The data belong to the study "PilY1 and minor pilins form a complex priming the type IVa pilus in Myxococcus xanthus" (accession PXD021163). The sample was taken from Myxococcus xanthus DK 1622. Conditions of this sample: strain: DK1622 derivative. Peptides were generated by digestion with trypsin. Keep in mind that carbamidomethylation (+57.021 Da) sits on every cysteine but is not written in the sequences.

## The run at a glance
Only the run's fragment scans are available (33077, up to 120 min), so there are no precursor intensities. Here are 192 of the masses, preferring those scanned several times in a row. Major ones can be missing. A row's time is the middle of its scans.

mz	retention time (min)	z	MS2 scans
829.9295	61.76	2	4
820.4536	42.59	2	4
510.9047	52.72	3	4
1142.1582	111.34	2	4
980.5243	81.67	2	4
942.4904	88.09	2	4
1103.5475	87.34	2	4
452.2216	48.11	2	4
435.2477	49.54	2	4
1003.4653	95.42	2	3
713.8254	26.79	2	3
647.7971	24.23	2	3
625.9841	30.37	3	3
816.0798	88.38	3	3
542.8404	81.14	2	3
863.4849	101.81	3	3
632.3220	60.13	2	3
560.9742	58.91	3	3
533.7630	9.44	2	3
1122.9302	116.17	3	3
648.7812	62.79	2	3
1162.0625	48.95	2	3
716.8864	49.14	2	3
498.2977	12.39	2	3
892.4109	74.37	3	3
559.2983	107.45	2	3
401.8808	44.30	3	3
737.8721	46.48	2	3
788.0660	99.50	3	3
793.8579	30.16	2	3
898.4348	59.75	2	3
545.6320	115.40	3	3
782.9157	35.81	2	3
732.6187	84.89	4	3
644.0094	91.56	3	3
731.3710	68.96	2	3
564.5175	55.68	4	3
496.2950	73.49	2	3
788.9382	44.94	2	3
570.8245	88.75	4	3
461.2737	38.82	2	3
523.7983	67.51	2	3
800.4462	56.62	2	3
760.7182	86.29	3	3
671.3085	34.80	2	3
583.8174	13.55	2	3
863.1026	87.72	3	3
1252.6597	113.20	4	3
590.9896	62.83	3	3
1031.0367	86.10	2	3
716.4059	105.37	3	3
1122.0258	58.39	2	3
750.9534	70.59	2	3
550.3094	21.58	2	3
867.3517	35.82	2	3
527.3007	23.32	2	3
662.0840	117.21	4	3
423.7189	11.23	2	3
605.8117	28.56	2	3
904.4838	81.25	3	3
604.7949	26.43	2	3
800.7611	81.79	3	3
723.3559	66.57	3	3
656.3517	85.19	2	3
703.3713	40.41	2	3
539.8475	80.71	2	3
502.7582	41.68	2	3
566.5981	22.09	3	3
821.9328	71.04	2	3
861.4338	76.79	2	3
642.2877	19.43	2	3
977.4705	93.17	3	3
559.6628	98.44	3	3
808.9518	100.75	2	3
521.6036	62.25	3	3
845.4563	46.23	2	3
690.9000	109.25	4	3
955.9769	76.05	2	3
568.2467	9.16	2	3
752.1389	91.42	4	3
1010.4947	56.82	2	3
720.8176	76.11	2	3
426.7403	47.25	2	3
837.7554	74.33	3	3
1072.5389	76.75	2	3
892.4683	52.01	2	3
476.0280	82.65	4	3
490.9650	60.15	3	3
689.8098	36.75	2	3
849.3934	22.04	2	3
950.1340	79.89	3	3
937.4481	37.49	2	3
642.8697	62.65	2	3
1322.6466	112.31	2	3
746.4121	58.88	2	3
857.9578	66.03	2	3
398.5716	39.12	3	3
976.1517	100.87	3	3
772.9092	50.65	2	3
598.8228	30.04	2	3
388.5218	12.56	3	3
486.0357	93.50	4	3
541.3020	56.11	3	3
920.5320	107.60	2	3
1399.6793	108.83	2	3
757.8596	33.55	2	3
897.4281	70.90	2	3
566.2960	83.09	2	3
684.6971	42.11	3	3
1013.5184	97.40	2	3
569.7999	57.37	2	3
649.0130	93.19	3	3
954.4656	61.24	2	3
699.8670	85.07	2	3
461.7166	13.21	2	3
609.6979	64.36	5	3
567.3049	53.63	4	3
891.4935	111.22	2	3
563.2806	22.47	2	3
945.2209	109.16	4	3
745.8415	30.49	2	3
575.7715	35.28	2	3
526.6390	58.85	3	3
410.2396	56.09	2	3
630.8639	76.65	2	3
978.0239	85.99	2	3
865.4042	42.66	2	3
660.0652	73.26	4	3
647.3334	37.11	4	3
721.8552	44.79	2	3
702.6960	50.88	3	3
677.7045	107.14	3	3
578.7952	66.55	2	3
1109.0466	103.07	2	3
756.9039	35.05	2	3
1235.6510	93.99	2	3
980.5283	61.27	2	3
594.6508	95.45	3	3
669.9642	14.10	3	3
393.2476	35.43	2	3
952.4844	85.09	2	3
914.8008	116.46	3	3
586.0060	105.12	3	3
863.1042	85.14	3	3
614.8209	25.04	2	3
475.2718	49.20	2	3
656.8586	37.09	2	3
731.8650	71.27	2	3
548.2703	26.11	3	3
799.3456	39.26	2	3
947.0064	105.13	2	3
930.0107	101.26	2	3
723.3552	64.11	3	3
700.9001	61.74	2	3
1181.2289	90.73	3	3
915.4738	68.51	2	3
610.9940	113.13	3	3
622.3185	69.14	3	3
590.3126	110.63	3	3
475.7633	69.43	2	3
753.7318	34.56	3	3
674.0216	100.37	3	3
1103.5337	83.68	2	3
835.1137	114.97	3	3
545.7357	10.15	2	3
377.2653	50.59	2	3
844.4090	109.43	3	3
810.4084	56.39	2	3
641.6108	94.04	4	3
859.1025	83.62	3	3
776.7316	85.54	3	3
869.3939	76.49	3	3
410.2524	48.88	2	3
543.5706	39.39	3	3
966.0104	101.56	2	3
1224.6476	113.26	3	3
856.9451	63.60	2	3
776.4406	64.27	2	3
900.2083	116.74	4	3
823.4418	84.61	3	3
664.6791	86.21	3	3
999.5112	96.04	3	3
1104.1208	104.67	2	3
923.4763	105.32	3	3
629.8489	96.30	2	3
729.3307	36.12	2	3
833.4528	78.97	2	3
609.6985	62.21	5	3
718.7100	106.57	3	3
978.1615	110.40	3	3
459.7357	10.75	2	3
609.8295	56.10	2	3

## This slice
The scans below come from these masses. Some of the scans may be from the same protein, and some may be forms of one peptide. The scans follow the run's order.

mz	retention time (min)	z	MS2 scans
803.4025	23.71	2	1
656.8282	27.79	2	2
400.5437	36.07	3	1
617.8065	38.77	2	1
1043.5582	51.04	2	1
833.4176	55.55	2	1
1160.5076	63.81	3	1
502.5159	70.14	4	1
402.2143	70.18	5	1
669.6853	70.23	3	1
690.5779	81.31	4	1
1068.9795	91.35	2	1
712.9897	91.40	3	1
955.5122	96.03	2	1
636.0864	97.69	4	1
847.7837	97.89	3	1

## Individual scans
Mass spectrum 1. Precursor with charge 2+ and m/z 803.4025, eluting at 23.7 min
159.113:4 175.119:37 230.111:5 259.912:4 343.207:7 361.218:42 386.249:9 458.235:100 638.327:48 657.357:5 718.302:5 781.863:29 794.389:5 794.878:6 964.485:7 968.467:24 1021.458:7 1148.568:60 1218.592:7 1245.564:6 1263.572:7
Top candidate: SVRDGQPLDTYQAR [90%]
From: Vitamin B12-dependent ribonucleotide reductase (MXAN_2925, Q1D887)
Ions assigned:
* 159.113 = a2
* 175.119 = y1
* 343.207 = b3
* 458.235 = b4
* 638.327 = y5
* 794.389 = precursor-H2O^2
* 794.878 = precursor-NH3^2
* 968.467 = b9
* 1148.568 = y10
* 1245.564 = y11-H2O
* 1263.572 = y11

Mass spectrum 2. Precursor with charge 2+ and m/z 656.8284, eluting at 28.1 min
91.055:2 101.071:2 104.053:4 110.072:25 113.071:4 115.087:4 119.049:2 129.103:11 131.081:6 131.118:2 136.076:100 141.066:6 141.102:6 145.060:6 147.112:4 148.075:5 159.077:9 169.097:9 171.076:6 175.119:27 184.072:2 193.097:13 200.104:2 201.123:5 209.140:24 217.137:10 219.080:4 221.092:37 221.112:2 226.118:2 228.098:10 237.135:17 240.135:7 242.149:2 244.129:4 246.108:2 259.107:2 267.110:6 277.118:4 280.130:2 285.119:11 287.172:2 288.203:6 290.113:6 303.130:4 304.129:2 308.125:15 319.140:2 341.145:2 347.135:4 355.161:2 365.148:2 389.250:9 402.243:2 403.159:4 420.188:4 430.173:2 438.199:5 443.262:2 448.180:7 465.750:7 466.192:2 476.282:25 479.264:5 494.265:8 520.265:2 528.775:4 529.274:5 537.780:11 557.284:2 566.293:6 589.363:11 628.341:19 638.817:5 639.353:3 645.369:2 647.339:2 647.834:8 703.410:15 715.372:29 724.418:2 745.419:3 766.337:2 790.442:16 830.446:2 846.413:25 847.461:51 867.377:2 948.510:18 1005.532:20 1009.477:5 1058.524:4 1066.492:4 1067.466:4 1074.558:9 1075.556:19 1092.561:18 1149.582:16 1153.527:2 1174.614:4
Top candidate: YGSGTGSNLSTIR [99%]
From: Vitamin B12-dependent ribonucleotide reductase (MXAN_2925, Q1D887)
Ions assigned:
* 131.081 = internal GT-CO
* 136.076 = imm(Y)
* 141.066 = internal GT-H2O
* 145.060 = internal GS
* 159.077 = internal GT
* 175.119 = y1
* 193.097 = a2
* 201.123 = internal LS
* 221.092 = b2
* 228.098 = internal SGT-H2O
* 246.108 = internal SGT
* 280.130 = a3
* 288.203 = y2
* 290.113 = b3-H2O
* 303.130 = internal GSGT
* 308.125 = b3
* 347.135 = b4-H2O
* 365.148 = b4
* 389.250 = y3
* 438.199 = a5
* 448.180 = b5-H2O
* 465.750 = y9-H2O^2
* 466.192 = b5
* 476.282 = y4
* 494.265 = y10-H2O^2
* 537.780 = y11-H2O^2
* 566.293 = y12-H2O^2
* 589.363 = y5
* 703.410 = y6
* 790.442 = y7
* 847.461 = y8
* 948.510 = y9
* 1005.532 = y10
* 1074.558 = y11-H2O
* 1092.561 = y11
* 1149.582 = y12

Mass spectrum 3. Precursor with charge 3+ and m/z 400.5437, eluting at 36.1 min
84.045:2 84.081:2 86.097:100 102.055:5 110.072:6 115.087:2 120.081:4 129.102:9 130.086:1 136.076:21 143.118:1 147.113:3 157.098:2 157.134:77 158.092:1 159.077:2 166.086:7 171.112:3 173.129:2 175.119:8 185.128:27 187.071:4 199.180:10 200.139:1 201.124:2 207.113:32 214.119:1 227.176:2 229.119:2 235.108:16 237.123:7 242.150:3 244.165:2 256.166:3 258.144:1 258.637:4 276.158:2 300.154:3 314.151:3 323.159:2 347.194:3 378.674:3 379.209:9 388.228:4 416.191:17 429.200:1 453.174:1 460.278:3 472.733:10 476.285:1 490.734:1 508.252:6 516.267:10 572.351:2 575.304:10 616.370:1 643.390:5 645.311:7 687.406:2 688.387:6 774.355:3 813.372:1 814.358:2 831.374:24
Top candidate: ALALGEEHGFR [99%]
From: Vitamin B12-dependent ribonucleotide reductase (MXAN_2925, Q1D887)
Ions assigned:
* 84.045 = imm(E-H2O)
* 86.097 = imm(L/I)
* 102.055 = imm(E)
* 110.072 = imm(H)
* 120.081 = imm(F)
* 143.118 = internal LG-CO
* 157.134 = a2
* 158.092 = y1-NH3
* 159.077 = internal GE-CO
* 171.112 = internal LG
* 175.119 = y1
* 185.128 = b2
* 187.071 = internal GE
* 242.150 = internal ALG
* 256.166 = b3
* 258.637 = y4^2
* 300.154 = internal LGE
* 314.151 = y5-H2O^2
* 323.159 = y5^2
* 378.674 = y6-H2O^2
* 379.209 = y3
* 416.191 = y7^2
* 429.200 = internal LGEE
* 453.174 = internal GEEH
* 472.733 = y8^2
* 508.252 = y9^2
* 516.267 = y4
* 645.311 = y5
* 774.355 = y6
* 813.372 = y7-H2O
* 831.374 = y7
Likely co-fragmented peptide: LLDIAEK/2 at m/z 401.24, with y1 147.113, b2 227.176, y3 347.194, y4 460.278, y5 575.304, y6 688.387

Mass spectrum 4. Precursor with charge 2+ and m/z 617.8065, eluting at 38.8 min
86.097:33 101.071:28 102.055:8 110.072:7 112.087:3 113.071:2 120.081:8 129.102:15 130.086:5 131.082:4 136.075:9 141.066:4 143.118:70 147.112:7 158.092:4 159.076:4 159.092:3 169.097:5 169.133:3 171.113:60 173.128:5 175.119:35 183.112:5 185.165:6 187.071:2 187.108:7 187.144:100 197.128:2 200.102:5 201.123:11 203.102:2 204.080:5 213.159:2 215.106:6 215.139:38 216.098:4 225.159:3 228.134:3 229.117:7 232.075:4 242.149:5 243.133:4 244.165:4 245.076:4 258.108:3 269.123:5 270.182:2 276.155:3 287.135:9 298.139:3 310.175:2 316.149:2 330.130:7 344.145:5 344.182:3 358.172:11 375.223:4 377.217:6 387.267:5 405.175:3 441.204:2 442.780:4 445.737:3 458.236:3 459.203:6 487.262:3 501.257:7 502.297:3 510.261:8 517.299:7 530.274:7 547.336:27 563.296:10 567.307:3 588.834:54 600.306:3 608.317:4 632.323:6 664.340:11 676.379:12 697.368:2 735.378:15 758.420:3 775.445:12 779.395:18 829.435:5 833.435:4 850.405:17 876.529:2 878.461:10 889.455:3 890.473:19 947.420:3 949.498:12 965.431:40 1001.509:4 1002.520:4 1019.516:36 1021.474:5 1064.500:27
Top candidate: AVVDDATWTTR [99%]
From: Vitamin B12-dependent ribonucleotide reductase (MXAN_2925, Q1D887)
Ions assigned:
* 112.087 = imm(R-NH3)
* 143.118 = a2
* 158.092 = y1-NH3
* 159.092 = imm(W)
* 171.113 = b2
* 175.119 = y1
* 270.182 = b3
* 330.130 = internal VDD
* 377.217 = y3
* 563.296 = y4
* 664.340 = y5
* 735.378 = y6
* 850.405 = y7
* 947.420 = y8-H2O
* 965.431 = y8
* 1064.500 = y9

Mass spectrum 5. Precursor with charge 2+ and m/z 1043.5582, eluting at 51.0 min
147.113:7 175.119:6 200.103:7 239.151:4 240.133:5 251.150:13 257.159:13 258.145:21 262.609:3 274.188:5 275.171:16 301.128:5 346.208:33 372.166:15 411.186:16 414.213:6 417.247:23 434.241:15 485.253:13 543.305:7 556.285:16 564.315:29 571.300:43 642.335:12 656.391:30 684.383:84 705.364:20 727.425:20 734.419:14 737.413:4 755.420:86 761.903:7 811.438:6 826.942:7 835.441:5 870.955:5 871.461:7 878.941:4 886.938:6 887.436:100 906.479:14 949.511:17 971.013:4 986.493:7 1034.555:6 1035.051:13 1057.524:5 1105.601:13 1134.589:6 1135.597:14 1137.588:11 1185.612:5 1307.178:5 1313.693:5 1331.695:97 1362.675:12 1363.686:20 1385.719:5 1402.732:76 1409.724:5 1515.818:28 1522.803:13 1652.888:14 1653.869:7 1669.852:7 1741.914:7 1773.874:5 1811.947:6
Top candidate: KAAYHIAPEGVSQGLFAAQK [99%]
From: Vitamin B12-dependent ribonucleotide reductase (MXAN_2925, Q1D887)
Ions assigned:
* 147.113 = y1
* 200.103 = internal AQ
* 251.150 = internal HI
* 257.159 = y2-H2O
* 258.145 = y2-NH3
* 275.171 = y2
* 301.128 = internal YH
* 346.208 = y3
* 372.166 = internal AYH
* 414.213 = internal YHI
* 417.247 = y4
* 434.241 = b4
* 485.253 = internal AYHI
* 543.305 = a5
* 564.315 = y5
* 571.300 = b5
* 656.391 = a6
* 684.383 = b6
* 705.364 = b14^2
* 727.425 = a7
* 734.419 = y7
* 737.413 = b7-H2O
* 755.420 = b7
* 761.903 = b15^2
* 826.942 = y16^2
* 835.441 = b16^2
* 870.955 = b17^2
* 871.461 = b17^2+i
* 906.479 = b18^2
* 949.511 = y9
* 1034.555 = precursor-H2O^2
* 1035.051 = precursor-NH3^2
* 1105.601 = y11
* 1313.693 = y13-H2O
* 1331.695 = y13
* 1385.719 = y14-NH3
* 1402.732 = y14
* 1409.724 = b14
* 1515.818 = y15
* 1522.803 = b15
* 1652.888 = y16
* 1811.947 = b18

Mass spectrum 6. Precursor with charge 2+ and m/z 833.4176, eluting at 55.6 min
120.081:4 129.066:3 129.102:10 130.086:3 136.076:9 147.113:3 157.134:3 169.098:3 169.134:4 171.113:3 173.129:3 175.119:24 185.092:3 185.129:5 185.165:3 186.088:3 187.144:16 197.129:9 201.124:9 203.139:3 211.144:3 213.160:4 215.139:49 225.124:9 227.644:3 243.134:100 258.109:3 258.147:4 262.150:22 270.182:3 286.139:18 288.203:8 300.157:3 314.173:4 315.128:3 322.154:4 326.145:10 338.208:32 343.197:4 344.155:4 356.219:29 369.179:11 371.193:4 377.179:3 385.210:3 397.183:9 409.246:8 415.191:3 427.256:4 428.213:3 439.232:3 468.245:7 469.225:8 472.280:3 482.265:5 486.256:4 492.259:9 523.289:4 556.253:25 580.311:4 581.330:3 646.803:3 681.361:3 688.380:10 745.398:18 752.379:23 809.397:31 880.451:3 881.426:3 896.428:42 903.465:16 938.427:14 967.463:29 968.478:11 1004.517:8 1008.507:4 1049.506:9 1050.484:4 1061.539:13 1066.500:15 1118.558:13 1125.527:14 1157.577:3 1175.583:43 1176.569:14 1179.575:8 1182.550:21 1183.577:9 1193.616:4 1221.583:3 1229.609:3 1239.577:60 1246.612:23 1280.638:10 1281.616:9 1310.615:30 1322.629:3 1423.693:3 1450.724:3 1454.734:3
Top candidate: ELLAGGGTASGPVSFM[Oxidation]R [99%]
From: Vitamin B12-dependent ribonucleotide reductase (MXAN_2925, Q1D887)
Ions assigned:
* 120.081 = imm(F)
* 129.066 = internal AG
* 157.134 = internal LA-CO
* 169.134 = internal PV-CO
* 175.119 = y1
* 185.129 = internal LA
* 186.088 = internal AGG
* 197.129 = internal PV
* 215.139 = a2
* 225.124 = b2-H2O
* 243.134 = b2
* 322.154 = y2
* 338.208 = b3-H2O
* 356.219 = b3
* 409.246 = b4-H2O
* 427.256 = b4
* 469.225 = y3
* 492.259 = y4-CH4SO
* 523.289 = b6-H2O
* 556.253 = y4
* 580.311 = b7-H2O
* 646.803 = y14-H2O^2
* 681.361 = b8-H2O
* 688.380 = y6-CH4SO
* 745.398 = y7-CH4SO
* 752.379 = y6
* 809.397 = y7
* 896.428 = y8
* 903.465 = y9-CH4SO
* 967.463 = y9
* 1004.517 = y10-CH4SO
* 1061.539 = y11-CH4SO
* 1118.558 = y12-CH4SO
* 1125.527 = y11
* 1175.583 = y13-CH4SO
* 1182.550 = y12
* 1221.583 = y13-H2O
* 1239.577 = y13
* 1246.612 = y14-CH4SO
* 1310.615 = y14
* 1423.693 = y15

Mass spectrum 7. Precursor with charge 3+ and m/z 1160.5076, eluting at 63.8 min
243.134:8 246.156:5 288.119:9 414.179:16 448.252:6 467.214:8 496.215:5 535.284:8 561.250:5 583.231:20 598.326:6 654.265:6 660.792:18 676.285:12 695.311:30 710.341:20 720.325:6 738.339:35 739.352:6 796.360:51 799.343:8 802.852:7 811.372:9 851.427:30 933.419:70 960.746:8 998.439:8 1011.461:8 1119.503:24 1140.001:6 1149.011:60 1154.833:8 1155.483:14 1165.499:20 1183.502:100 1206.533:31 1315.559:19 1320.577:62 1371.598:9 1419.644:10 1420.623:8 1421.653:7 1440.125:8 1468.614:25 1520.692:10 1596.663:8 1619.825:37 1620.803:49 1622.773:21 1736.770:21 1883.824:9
Top candidate: EISEAAHLCGDPGMQFDTTVNSWHTCSTTAR [99%]
From: Vitamin B12-dependent ribonucleotide reductase (MXAN_2925, Q1D887)
Ions assigned:
* 243.134 = b2
* 246.156 = y2
* 288.119 = internal SEA
* 414.179 = internal PGMQ
* 448.252 = y4
* 467.214 = y8^2
* 535.284 = y5
* 561.250 = internal PGMQF
* 660.792 = y11^2
* 695.311 = y6
* 720.325 = b7-H2O
* 738.339 = b7
* 796.360 = y7
* 802.852 = y14-NH3^2
* 811.372 = y14^2
* 851.427 = b8
* 933.419 = y8
* 1011.461 = b9
* 1119.503 = y9
* 1140.001 = y20-H2O^2
* 1149.011 = y20^2
* 1154.833 = precursor-NH3^3
* 1165.499 = b11-H2O
* 1183.502 = b11
* 1206.533 = y10
* 1320.577 = y11
* 1371.598 = y24^2
* 1419.644 = y12
* 1440.125 = y25^2
* 1468.614 = b14
* 1520.692 = y13
* 1596.663 = b15
* 1736.770 = y15
* 1883.824 = y16

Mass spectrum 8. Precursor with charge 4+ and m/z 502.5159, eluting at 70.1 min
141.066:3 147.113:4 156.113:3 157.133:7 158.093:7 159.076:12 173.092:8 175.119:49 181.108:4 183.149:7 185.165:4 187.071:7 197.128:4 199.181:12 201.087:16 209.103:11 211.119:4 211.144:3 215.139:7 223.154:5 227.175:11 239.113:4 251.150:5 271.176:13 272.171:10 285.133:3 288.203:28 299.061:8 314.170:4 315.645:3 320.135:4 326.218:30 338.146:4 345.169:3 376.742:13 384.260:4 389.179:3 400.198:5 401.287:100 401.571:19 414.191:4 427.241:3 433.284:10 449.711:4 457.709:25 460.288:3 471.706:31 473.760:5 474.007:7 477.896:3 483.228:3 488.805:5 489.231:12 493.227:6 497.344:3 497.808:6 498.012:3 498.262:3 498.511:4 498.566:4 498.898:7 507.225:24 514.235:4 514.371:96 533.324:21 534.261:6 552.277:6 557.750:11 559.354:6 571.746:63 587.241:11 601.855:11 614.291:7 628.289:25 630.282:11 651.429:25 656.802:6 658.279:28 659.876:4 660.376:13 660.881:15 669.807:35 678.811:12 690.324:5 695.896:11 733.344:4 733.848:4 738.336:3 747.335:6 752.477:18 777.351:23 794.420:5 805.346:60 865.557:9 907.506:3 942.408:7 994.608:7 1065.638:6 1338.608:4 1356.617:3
Top candidate: DADREAFHAELTHLLLR [99%]
From: Vitamin B12-dependent ribonucleotide reductase (MXAN_2925, Q1D887)
Ions assigned:
* 158.093 = y1-NH3
* 159.076 = a2
* 173.092 = internal EA-CO
* 175.119 = y1
* 181.108 = internal HA-CO
* 187.071 = b2
* 197.128 = internal LT-H2O
* 199.181 = internal LL-CO
* 201.087 = internal EA
* 209.103 = internal HA
* 211.119 = internal TH-CO
* 215.139 = internal LT
* 223.154 = internal HL-CO
* 227.175 = internal LL
* 239.113 = internal TH
* 251.150 = internal HL
* 271.176 = y2-NH3
* 285.133 = internal FH
* 288.203 = y2
* 314.170 = internal AEL
* 320.135 = internal HAE-H2O
* 326.218 = y5^2
* 338.146 = internal HAE
* 376.742 = y6^2
* 384.260 = y3-NH3
* 401.287 = y3
* 401.571 = y10^3
* 427.241 = y14^4
* 433.284 = y7^2
* 471.706 = b8^2
* 473.760 = y16^4
* 474.007 = y16^4+i
* 488.805 = y8-H2O^2
* 497.344 = y4-NH3
* 497.808 = y8^2
* 498.012 = precursor-H2O^4
* 498.262 = precursor-NH3^4
* 498.511 = precursor-NH3^4+i
* 498.566 = b13^3
* 507.225 = b9^2
* 514.371 = y4
* 533.324 = y9^2
* 571.746 = b10^2
* 587.241 = b5
* 601.855 = y10^2
* 628.289 = b11^2
* 630.282 = a6
* 651.429 = y5
* 658.279 = b6
* 669.807 = b12-H2O^2
* 678.811 = b12^2
* 738.336 = b13-H2O^2
* 747.335 = b13^2
* 752.477 = y6
* 777.351 = a7
* 805.346 = b7
* 865.557 = y7
* 942.408 = b8
* 994.608 = y8
* 1065.638 = y9
* 1338.608 = b12-H2O
* 1356.617 = b12

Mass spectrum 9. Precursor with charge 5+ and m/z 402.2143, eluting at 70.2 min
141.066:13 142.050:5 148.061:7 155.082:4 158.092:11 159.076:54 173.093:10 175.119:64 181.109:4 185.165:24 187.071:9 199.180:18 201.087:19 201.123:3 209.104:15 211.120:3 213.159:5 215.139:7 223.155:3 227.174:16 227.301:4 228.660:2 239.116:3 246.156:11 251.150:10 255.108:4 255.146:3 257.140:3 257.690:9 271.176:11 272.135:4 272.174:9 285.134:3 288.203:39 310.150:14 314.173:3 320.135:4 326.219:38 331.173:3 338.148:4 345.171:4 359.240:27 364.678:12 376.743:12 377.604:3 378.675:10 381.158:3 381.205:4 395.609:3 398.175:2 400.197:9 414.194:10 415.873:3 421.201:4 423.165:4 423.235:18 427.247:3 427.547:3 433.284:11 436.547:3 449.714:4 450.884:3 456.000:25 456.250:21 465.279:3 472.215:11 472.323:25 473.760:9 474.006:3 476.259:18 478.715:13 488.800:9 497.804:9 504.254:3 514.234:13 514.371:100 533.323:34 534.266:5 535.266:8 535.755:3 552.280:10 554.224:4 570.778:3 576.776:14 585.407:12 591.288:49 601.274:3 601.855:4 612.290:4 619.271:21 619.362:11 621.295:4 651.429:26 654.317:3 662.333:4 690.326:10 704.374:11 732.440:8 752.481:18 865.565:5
Same neutral mass as scan 8, in a different charge state and at about the same time. Shared peaks include scan 8's y5^2, y6, y6^2, y7, y7^2, y8^2, y9^2 and y10^2.
Top candidate: DADREAFHAELTHLLLR [99%]
From: Vitamin B12-dependent ribonucleotide reductase (MXAN_2925, Q1D887)
Ions assigned:
* 158.092 = y1-NH3
* 159.076 = a2
* 173.093 = internal EA-CO
* 175.119 = y1
* 181.109 = internal HA-CO
* 187.071 = b2
* 199.180 = internal LL-CO
* 201.087 = internal EA
* 209.104 = internal HA
* 211.120 = internal TH-CO
* 215.139 = internal LT
* 223.155 = internal HL-CO
* 227.174 = internal LL
* 239.116 = internal TH
* 251.150 = internal HL
* 257.140 = internal FH-CO
* 257.690 = y4^2
* 271.176 = y2-NH3
* 272.135 = internal DR
* 285.134 = internal FH
* 288.203 = y2
* 314.173 = internal AEL
* 320.135 = internal HAE-H2O
* 326.219 = y5^2
* 338.148 = internal HAE
* 376.743 = y6^2
* 433.284 = y7^2
* 465.279 = internal LTHL
* 472.215 = internal ADRE
* 488.800 = y8-H2O^2
* 497.804 = y8^2
* 504.254 = internal REAF
* 514.371 = y4
* 533.323 = y9^2
* 601.855 = y10^2
* 651.429 = y5
* 752.481 = y6
* 865.565 = y7

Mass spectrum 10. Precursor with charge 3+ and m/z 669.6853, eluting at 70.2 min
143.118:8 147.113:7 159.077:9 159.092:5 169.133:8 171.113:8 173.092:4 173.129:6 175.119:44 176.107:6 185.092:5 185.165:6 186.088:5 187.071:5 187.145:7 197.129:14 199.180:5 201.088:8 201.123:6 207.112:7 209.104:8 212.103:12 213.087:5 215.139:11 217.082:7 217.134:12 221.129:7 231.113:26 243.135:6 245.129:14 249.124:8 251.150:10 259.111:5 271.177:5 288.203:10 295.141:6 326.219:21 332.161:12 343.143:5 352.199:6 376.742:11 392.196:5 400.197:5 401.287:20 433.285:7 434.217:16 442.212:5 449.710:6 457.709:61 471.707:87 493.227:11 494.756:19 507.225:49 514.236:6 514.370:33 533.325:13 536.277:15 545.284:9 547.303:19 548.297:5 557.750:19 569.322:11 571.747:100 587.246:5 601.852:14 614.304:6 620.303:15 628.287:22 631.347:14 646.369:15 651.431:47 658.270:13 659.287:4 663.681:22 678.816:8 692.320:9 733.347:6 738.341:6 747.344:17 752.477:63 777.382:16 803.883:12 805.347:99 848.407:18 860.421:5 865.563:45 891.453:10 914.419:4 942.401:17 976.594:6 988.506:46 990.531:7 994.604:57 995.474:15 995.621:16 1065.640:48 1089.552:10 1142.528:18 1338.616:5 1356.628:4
Same neutral mass as scan 8, in a different charge state and at about the same time. The peaks in common include scan 8's y6, y6^2, y7, y7^2, y8, y9, y9^2 and y10^2.
Top candidate: DADREAFHAELTHLLLR [99%]
From: Vitamin B12-dependent ribonucleotide reductase (MXAN_2925, Q1D887)
Ions assigned:
* 159.077 = a2
* 173.092 = internal EA-CO
* 175.119 = y1
* 187.071 = b2
* 187.145 = internal LT-CO
* 197.129 = internal LT-H2O
* 201.088 = internal EA
* 209.104 = internal HA
* 215.139 = internal LT
* 243.135 = internal EL
* 251.150 = internal HL
* 271.177 = y2-NH3
* 288.203 = y2
* 326.219 = y5^2
* 352.199 = internal LTH
* 376.742 = y6^2
* 401.287 = y3
* 433.285 = y7^2
* 471.707 = b8^2
* 507.225 = b9^2
* 514.370 = y4
* 533.325 = y9^2
* 569.322 = y14^3
* 571.747 = b10^2
* 587.246 = b5
* 601.852 = y10^2
* 628.287 = b11^2
* 651.431 = y5
* 663.681 = precursor-H2O^3
* 678.816 = b12^2
* 738.341 = b13-H2O^2
* 747.344 = b13^2
* 752.477 = y6
* 803.883 = b14^2
* 805.347 = b7
* 860.421 = b15^2
* 865.563 = y7
* 942.401 = b8
* 976.594 = y8-H2O
* 994.604 = y8
* 1065.640 = y9
* 1338.616 = b12-H2O
* 1356.628 = b12

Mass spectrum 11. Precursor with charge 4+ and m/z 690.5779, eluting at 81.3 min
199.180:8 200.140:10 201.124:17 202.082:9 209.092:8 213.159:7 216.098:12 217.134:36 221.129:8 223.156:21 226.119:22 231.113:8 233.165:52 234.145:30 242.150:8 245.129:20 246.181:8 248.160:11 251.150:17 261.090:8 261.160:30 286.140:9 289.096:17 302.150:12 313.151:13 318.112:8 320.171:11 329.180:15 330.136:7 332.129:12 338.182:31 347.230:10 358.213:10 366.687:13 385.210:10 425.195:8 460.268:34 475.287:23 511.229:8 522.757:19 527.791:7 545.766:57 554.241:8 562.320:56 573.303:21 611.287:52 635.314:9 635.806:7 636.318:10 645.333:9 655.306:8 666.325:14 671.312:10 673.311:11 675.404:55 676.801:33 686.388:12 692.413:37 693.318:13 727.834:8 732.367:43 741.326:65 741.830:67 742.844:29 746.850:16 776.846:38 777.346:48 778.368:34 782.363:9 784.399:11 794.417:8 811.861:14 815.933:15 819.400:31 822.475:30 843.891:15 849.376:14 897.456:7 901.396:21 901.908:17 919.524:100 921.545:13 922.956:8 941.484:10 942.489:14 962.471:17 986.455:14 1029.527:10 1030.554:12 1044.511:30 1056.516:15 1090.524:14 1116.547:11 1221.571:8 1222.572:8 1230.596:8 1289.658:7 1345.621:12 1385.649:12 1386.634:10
Top candidate: SIHWMGHIQMMEACQPFLSGAISK [99%]
From: Vitamin B12-dependent ribonucleotide reductase (MXAN_2925, Q1D887)
Ions assigned:
* 201.124 = b2
* 216.098 = internal SGA
* 234.145 = y2
* 242.150 = internal GAI
* 320.171 = b3-H2O
* 329.180 = internal LSGA
* 332.129 = internal MEA
* 338.182 = b3
* 347.230 = y3
* 358.213 = internal PFL
* 425.195 = b7^2
* 460.268 = y9^2
* 475.287 = y5
* 545.766 = b9^2
* 562.320 = y6
* 573.303 = internal PFLSGA
* 611.287 = b10^2
* 655.306 = b5
* 675.404 = y7
* 676.801 = b11^2
* 741.326 = b12^2
* 741.830 = b12^2+i
* 776.846 = b13^2
* 777.346 = b13^2+i
* 822.475 = y8
* 849.376 = b7
* 919.524 = y9
* 962.471 = b8
* 1030.554 = y10-NH3
* 1090.524 = b9
* 1221.571 = b10
* 1222.572 = b10+i

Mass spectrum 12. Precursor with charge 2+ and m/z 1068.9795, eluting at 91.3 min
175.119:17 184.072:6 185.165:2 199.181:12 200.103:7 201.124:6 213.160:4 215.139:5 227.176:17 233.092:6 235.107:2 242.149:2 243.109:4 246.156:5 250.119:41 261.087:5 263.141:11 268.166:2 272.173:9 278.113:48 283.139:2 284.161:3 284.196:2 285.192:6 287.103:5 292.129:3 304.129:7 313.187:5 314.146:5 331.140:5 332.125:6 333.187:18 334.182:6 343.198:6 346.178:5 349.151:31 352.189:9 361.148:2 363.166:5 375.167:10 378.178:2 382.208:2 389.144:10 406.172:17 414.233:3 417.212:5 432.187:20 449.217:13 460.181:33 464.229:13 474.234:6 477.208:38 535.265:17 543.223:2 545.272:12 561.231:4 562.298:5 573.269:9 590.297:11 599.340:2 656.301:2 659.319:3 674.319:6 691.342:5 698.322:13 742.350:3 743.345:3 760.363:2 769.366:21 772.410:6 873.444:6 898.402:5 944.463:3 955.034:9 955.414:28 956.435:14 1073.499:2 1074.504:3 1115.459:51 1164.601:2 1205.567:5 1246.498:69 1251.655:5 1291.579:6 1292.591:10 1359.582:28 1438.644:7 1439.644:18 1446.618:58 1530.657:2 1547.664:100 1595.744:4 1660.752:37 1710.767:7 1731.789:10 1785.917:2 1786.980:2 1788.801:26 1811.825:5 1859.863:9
Top candidate: NYAGAITSLMCGEAYAMSAR [99%]
From: Vitamin B12-dependent ribonucleotide reductase (MXAN_2925, Q1D887)
Ions assigned:
* 175.119 = y1
* 200.103 = internal AGA
* 201.124 = internal SL
* 215.139 = internal IT
* 235.107 = internal YA
* 242.149 = internal GAI
* 246.156 = y2
* 250.119 = a2
* 261.087 = b2-NH3
* 278.113 = b2
* 292.129 = internal YAG
* 313.187 = internal AGAI
* 331.140 = b3-H2O
* 332.125 = b3-NH3
* 333.187 = y3
* 343.198 = internal GAIT
* 349.151 = b3
* 363.166 = internal YAGA
* 378.178 = a4
* 389.144 = b4-NH3
* 406.172 = b4
* 449.217 = a5
* 460.181 = b5-NH3
* 464.229 = y4
* 477.208 = b5
* 535.265 = y5
* 562.298 = a6
* 573.269 = b6-NH3
* 590.297 = b6
* 674.319 = b7-NH3
* 691.342 = b7
* 698.322 = y6
* 760.363 = b8-H2O
* 769.366 = y7
* 873.444 = b9-H2O
* 898.402 = y8
* 1115.459 = y10
* 1246.498 = y11
* 1359.582 = y12
* 1446.618 = y13
* 1547.664 = y14
* 1660.752 = y15
* 1731.789 = y16
* 1788.801 = y17
Likely co-fragmented peptide: IIVTDGVFSMEGDICNLPR/2 at m/z 1068.52, with b2 227.176, y2 272.173, b6 599.340, y6 772.410, y8 944.463, y9 1073.499, y11 1291.579, y12 1438.644

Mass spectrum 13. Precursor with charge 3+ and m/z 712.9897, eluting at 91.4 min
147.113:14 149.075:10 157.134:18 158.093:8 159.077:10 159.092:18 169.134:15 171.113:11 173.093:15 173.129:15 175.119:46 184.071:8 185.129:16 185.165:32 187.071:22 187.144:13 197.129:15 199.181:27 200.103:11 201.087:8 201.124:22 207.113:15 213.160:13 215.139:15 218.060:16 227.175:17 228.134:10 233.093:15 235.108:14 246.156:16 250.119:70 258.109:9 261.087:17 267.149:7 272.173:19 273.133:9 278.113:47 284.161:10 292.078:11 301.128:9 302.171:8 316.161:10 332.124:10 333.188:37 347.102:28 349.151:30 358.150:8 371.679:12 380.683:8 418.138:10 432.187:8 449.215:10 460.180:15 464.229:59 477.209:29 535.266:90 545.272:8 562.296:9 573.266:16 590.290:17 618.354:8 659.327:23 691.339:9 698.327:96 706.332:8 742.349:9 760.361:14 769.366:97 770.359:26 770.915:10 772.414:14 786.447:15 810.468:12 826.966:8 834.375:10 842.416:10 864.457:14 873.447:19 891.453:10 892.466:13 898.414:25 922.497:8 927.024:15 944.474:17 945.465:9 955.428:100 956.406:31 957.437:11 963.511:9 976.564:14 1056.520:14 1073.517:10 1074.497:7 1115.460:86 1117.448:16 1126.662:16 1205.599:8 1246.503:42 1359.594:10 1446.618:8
Same neutral mass as scan 12, at another charge and at about the same time. Recurring here: scan 12's y5, y6, y7, y8, y10, y11, y12 and y13.
Top candidate: NYAGAITSLMCGEAYAMSAR [99%]
From: Vitamin B12-dependent ribonucleotide reductase (MXAN_2925, Q1D887)
Ions assigned:
* 157.134 = internal AI-CO
* 158.093 = y1-NH3
* 159.077 = internal SA
* 173.093 = internal EA-CO
* 173.129 = internal SL-CO
* 175.119 = y1
* 185.129 = internal AI
* 187.071 = internal GE
* 187.144 = internal IT-CO
* 197.129 = internal IT-H2O
* 200.103 = internal AGA
* 201.087 = internal EA
* 201.124 = internal SL
* 207.113 = internal YA-CO
* 215.139 = internal IT
* 218.060 = internal CG
* 235.108 = internal YA
* 246.156 = y2
* 250.119 = a2
* 258.109 = internal GEA
* 261.087 = b2-NH3
* 278.113 = b2
* 284.161 = internal ITS-H2O
* 292.078 = internal MC
* 302.171 = internal ITS
* 316.161 = y3-NH3
* 332.124 = b3-NH3
* 333.188 = y3
* 347.102 = internal CGE
* 349.151 = b3
* 418.138 = internal CGEA
* 449.215 = a5
* 460.180 = b5-NH3
* 464.229 = y4
* 477.209 = b5
* 535.266 = y5
* 562.296 = a6
* 573.266 = b6-NH3
* 590.290 = b6
* 691.339 = b7
* 698.327 = y6
* 760.361 = b8-H2O
* 769.366 = y7
* 873.447 = b9-H2O
* 891.453 = b9
* 898.414 = y8
* 955.428 = y9
* 1115.460 = y10
* 1246.503 = y11
* 1359.594 = y12
* 1446.618 = y13

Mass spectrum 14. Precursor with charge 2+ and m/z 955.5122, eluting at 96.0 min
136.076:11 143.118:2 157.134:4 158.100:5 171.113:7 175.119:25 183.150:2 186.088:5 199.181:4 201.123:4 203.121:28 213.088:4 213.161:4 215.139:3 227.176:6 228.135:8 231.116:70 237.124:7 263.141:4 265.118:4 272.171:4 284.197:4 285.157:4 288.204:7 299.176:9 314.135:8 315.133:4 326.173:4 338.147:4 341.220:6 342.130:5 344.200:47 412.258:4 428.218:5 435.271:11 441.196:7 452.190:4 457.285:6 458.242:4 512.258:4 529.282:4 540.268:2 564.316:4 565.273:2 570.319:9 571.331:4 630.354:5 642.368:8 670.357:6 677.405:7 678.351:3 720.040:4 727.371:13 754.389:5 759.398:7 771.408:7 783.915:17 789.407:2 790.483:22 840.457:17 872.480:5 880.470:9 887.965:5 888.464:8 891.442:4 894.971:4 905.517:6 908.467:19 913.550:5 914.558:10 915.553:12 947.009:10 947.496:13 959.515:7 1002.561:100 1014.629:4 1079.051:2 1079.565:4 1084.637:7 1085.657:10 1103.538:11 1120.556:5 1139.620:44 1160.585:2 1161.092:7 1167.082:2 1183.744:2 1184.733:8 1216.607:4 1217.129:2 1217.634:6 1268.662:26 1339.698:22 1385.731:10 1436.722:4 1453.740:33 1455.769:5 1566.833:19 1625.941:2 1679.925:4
Top candidate: MVILNAEHPDILEFIR [99%]
From: Vitamin B12-dependent ribonucleotide reductase (MXAN_2925, Q1D887)
Ions assigned:
* 175.119 = y1
* 186.088 = internal NA
* 199.181 = internal IL-CO
* 203.121 = a2
* 213.088 = internal PD
* 213.161 = internal VI
* 227.176 = internal IL
* 228.135 = internal LN
* 231.116 = b2
* 288.204 = y2
* 326.173 = internal PDI
* 338.147 = internal AEH
* 341.220 = internal ILN
* 344.200 = b3
* 412.258 = internal ILNA
* 435.271 = y3
* 452.190 = internal NAEH
* 457.285 = b4
* 564.316 = y4
* 570.319 = y9^2
* 571.331 = b5
* 642.368 = b6
* 670.357 = y11^2
* 677.405 = y5
* 727.371 = y12^2
* 754.389 = b7-NH3
* 771.408 = b7
* 783.915 = y13^2
* 790.483 = y6
* 840.457 = y14^2
* 880.470 = a8
* 891.442 = b8-NH3
* 905.517 = y7
* 908.467 = b8
* 947.009 = precursor-NH3^2
* 1002.561 = y8
* 1103.538 = b10-NH3
* 1120.556 = b10
* 1139.620 = y9
* 1216.607 = b11-NH3
* 1268.662 = y10
* 1339.698 = y11
* 1436.722 = y12-NH3
* 1453.740 = y12
* 1566.833 = y13
* 1679.925 = y14

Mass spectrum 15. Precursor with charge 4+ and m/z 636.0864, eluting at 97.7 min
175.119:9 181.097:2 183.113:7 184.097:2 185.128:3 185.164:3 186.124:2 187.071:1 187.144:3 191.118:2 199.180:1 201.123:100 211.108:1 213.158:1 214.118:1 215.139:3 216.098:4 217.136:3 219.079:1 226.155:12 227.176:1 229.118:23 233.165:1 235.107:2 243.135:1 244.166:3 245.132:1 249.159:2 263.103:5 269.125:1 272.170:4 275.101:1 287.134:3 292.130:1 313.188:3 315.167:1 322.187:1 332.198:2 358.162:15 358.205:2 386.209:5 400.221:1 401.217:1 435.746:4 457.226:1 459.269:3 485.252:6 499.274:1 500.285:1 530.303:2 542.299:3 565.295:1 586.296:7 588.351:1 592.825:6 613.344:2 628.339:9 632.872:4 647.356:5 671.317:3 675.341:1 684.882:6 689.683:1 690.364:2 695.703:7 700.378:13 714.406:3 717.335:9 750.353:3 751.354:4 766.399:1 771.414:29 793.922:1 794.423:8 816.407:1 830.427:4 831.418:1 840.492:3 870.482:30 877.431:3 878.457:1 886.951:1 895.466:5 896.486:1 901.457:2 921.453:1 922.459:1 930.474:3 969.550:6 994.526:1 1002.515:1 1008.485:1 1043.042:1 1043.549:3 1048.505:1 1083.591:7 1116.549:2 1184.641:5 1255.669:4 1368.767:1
Top candidate: DIEVPKSWSMLATNVVASKYFR [99%]
From: Vitamin B12-dependent ribonucleotide reductase (MXAN_2925, Q1D887)
Ions assigned:
* 175.119 = y1
* 185.128 = internal LA
* 186.124 = internal NV-CO
* 201.123 = a2
* 211.108 = b2-H2O
* 214.118 = internal NV
* 215.139 = internal IE-CO
* 216.098 = internal TN
* 217.136 = internal ML-CO
* 219.079 = internal SM
* 226.155 = internal PK
* 229.118 = b2
* 243.135 = internal IE
* 245.132 = internal ML
* 269.125 = internal ATN-H2O
* 287.134 = internal ATN
* 313.188 = internal PKS
* 315.167 = internal TNV
* 322.187 = y2
* 358.162 = b3
* 386.209 = y6^2
* 400.221 = internal LATN
* 435.746 = y7^2
* 457.226 = b4
* 485.252 = y3
* 542.299 = y9^2
* 586.296 = internal PKSWS
* 592.825 = y10^2
* 613.344 = y4
* 628.339 = y11^2
* 684.882 = y12^2
* 695.703 = y18^3
* 700.378 = y5
* 717.335 = internal PKSWSM
* 771.414 = y6
* 793.922 = y14^2
* 870.482 = y7
* 878.457 = y15-NH3^2
* 886.951 = y15^2
* 930.474 = y16^2
* 969.550 = y8
* 994.526 = y17^2
* 1043.042 = y18^2
* 1043.549 = y18^2+i
* 1083.591 = y9
* 1184.641 = y10
* 1255.669 = y11
* 1368.767 = y12

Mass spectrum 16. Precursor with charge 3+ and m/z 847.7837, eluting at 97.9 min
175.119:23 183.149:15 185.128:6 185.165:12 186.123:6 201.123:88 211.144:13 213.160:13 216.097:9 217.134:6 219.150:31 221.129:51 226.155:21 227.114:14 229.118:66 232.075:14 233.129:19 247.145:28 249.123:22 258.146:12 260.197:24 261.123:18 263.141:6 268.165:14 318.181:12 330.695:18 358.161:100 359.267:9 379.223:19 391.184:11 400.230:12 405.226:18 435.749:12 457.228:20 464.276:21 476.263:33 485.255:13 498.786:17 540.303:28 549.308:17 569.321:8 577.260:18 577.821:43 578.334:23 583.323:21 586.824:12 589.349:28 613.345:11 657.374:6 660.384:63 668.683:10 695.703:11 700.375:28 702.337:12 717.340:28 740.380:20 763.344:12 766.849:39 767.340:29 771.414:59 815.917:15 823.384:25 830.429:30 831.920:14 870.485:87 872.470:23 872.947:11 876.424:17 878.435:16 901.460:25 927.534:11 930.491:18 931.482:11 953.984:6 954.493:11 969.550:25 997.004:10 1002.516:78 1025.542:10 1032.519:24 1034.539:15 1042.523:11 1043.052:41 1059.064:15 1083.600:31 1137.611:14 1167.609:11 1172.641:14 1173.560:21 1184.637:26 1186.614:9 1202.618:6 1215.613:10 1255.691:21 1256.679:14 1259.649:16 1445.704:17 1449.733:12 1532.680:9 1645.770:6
Same neutral mass as scan 15, in a different charge state and at about the same time. Recurring here: that scan's y7, y7^2, y8, y9, y10, y11, y16^2 and y18^2.
Top candidate: DIEVPKSWSMLATNVVASKYFR [90%]
From: Vitamin B12-dependent ribonucleotide reductase (MXAN_2925, Q1D887)
Ions assigned:
* 175.119 = y1
* 201.123 = a2
* 229.118 = b2
* 258.146 = internal VAS
* 358.161 = b3
* 435.749 = y7^2
* 457.228 = b4
* 485.255 = y3
* 613.345 = y4
* 700.375 = y5
* 717.340 = internal PKSWSM
* 771.414 = y6
* 870.485 = y7
* 930.491 = y16^2
* 969.550 = y8
* 1034.539 = y18-NH3^2
* 1042.523 = b9
* 1043.052 = y18^2
* 1083.600 = y9
* 1167.609 = y10-NH3
* 1173.560 = b10
* 1184.637 = y10
* 1255.691 = y11

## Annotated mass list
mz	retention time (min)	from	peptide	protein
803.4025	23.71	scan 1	SVRDGQPLDTYQAR	Vitamin B12-dependent ribonucleotide reductase (Q1D887)
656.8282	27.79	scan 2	YGSGTGSNLSTIR	Vitamin B12-dependent ribonucleotide reductase (Q1D887)
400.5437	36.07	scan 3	ALALGEEHGFR	Vitamin B12-dependent ribonucleotide reductase (Q1D887)
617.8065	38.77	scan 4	AVVDDATWTTR	Vitamin B12-dependent ribonucleotide reductase (Q1D887)
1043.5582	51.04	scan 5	KAAYHIAPEGVSQGLFAAQK	Vitamin B12-dependent ribonucleotide reductase (Q1D887)
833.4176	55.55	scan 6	ELLAGGGTASGPVSFM[Oxidation]R	Vitamin B12-dependent ribonucleotide reductase (Q1D887)
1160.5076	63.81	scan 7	EISEAAHLCGDPGMQFDTTVNSWHTCSTTAR	Vitamin B12-dependent ribonucleotide reductase (Q1D887)
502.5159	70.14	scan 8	DADREAFHAELTHLLLR	Vitamin B12-dependent ribonucleotide reductase (Q1D887)
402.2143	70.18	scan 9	DADREAFHAELTHLLLR	Vitamin B12-dependent ribonucleotide reductase (Q1D887)
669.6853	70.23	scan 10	DADREAFHAELTHLLLR	Vitamin B12-dependent ribonucleotide reductase (Q1D887)
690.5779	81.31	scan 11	SIHWMGHIQMMEACQPFLSGAISK	Vitamin B12-dependent ribonucleotide reductase (Q1D887)
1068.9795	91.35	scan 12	NYAGAITSLMCGEAYAMSAR	Vitamin B12-dependent ribonucleotide reductase (Q1D887)
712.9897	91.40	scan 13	NYAGAITSLMCGEAYAMSAR	Vitamin B12-dependent ribonucleotide reductase (Q1D887)
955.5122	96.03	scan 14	MVILNAEHPDILEFIR	Vitamin B12-dependent ribonucleotide reductase (Q1D887)
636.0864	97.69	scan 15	DIEVPKSWSMLATNVVASKYFR	Vitamin B12-dependent ribonucleotide reductase (Q1D887)
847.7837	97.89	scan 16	DIEVPKSWSMLATNVVASKYFR	Vitamin B12-dependent ribonucleotide reductase (Q1D887)

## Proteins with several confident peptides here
- Scans 1, 2, 3, 4, 5, 6, 7, 8, 9, 10, 11, 12, 13, 14, 15 and 16: 12 peptides of Vitamin B12-dependent ribonucleotide reductase (MXAN_2925, Q1D887). These scans cover residues 68-89, 125-141, 190-202, 206-222, 243-258, 305-329, 334-364, 464-483, 510-529, 535-545 and 647-670 of its 930 residues.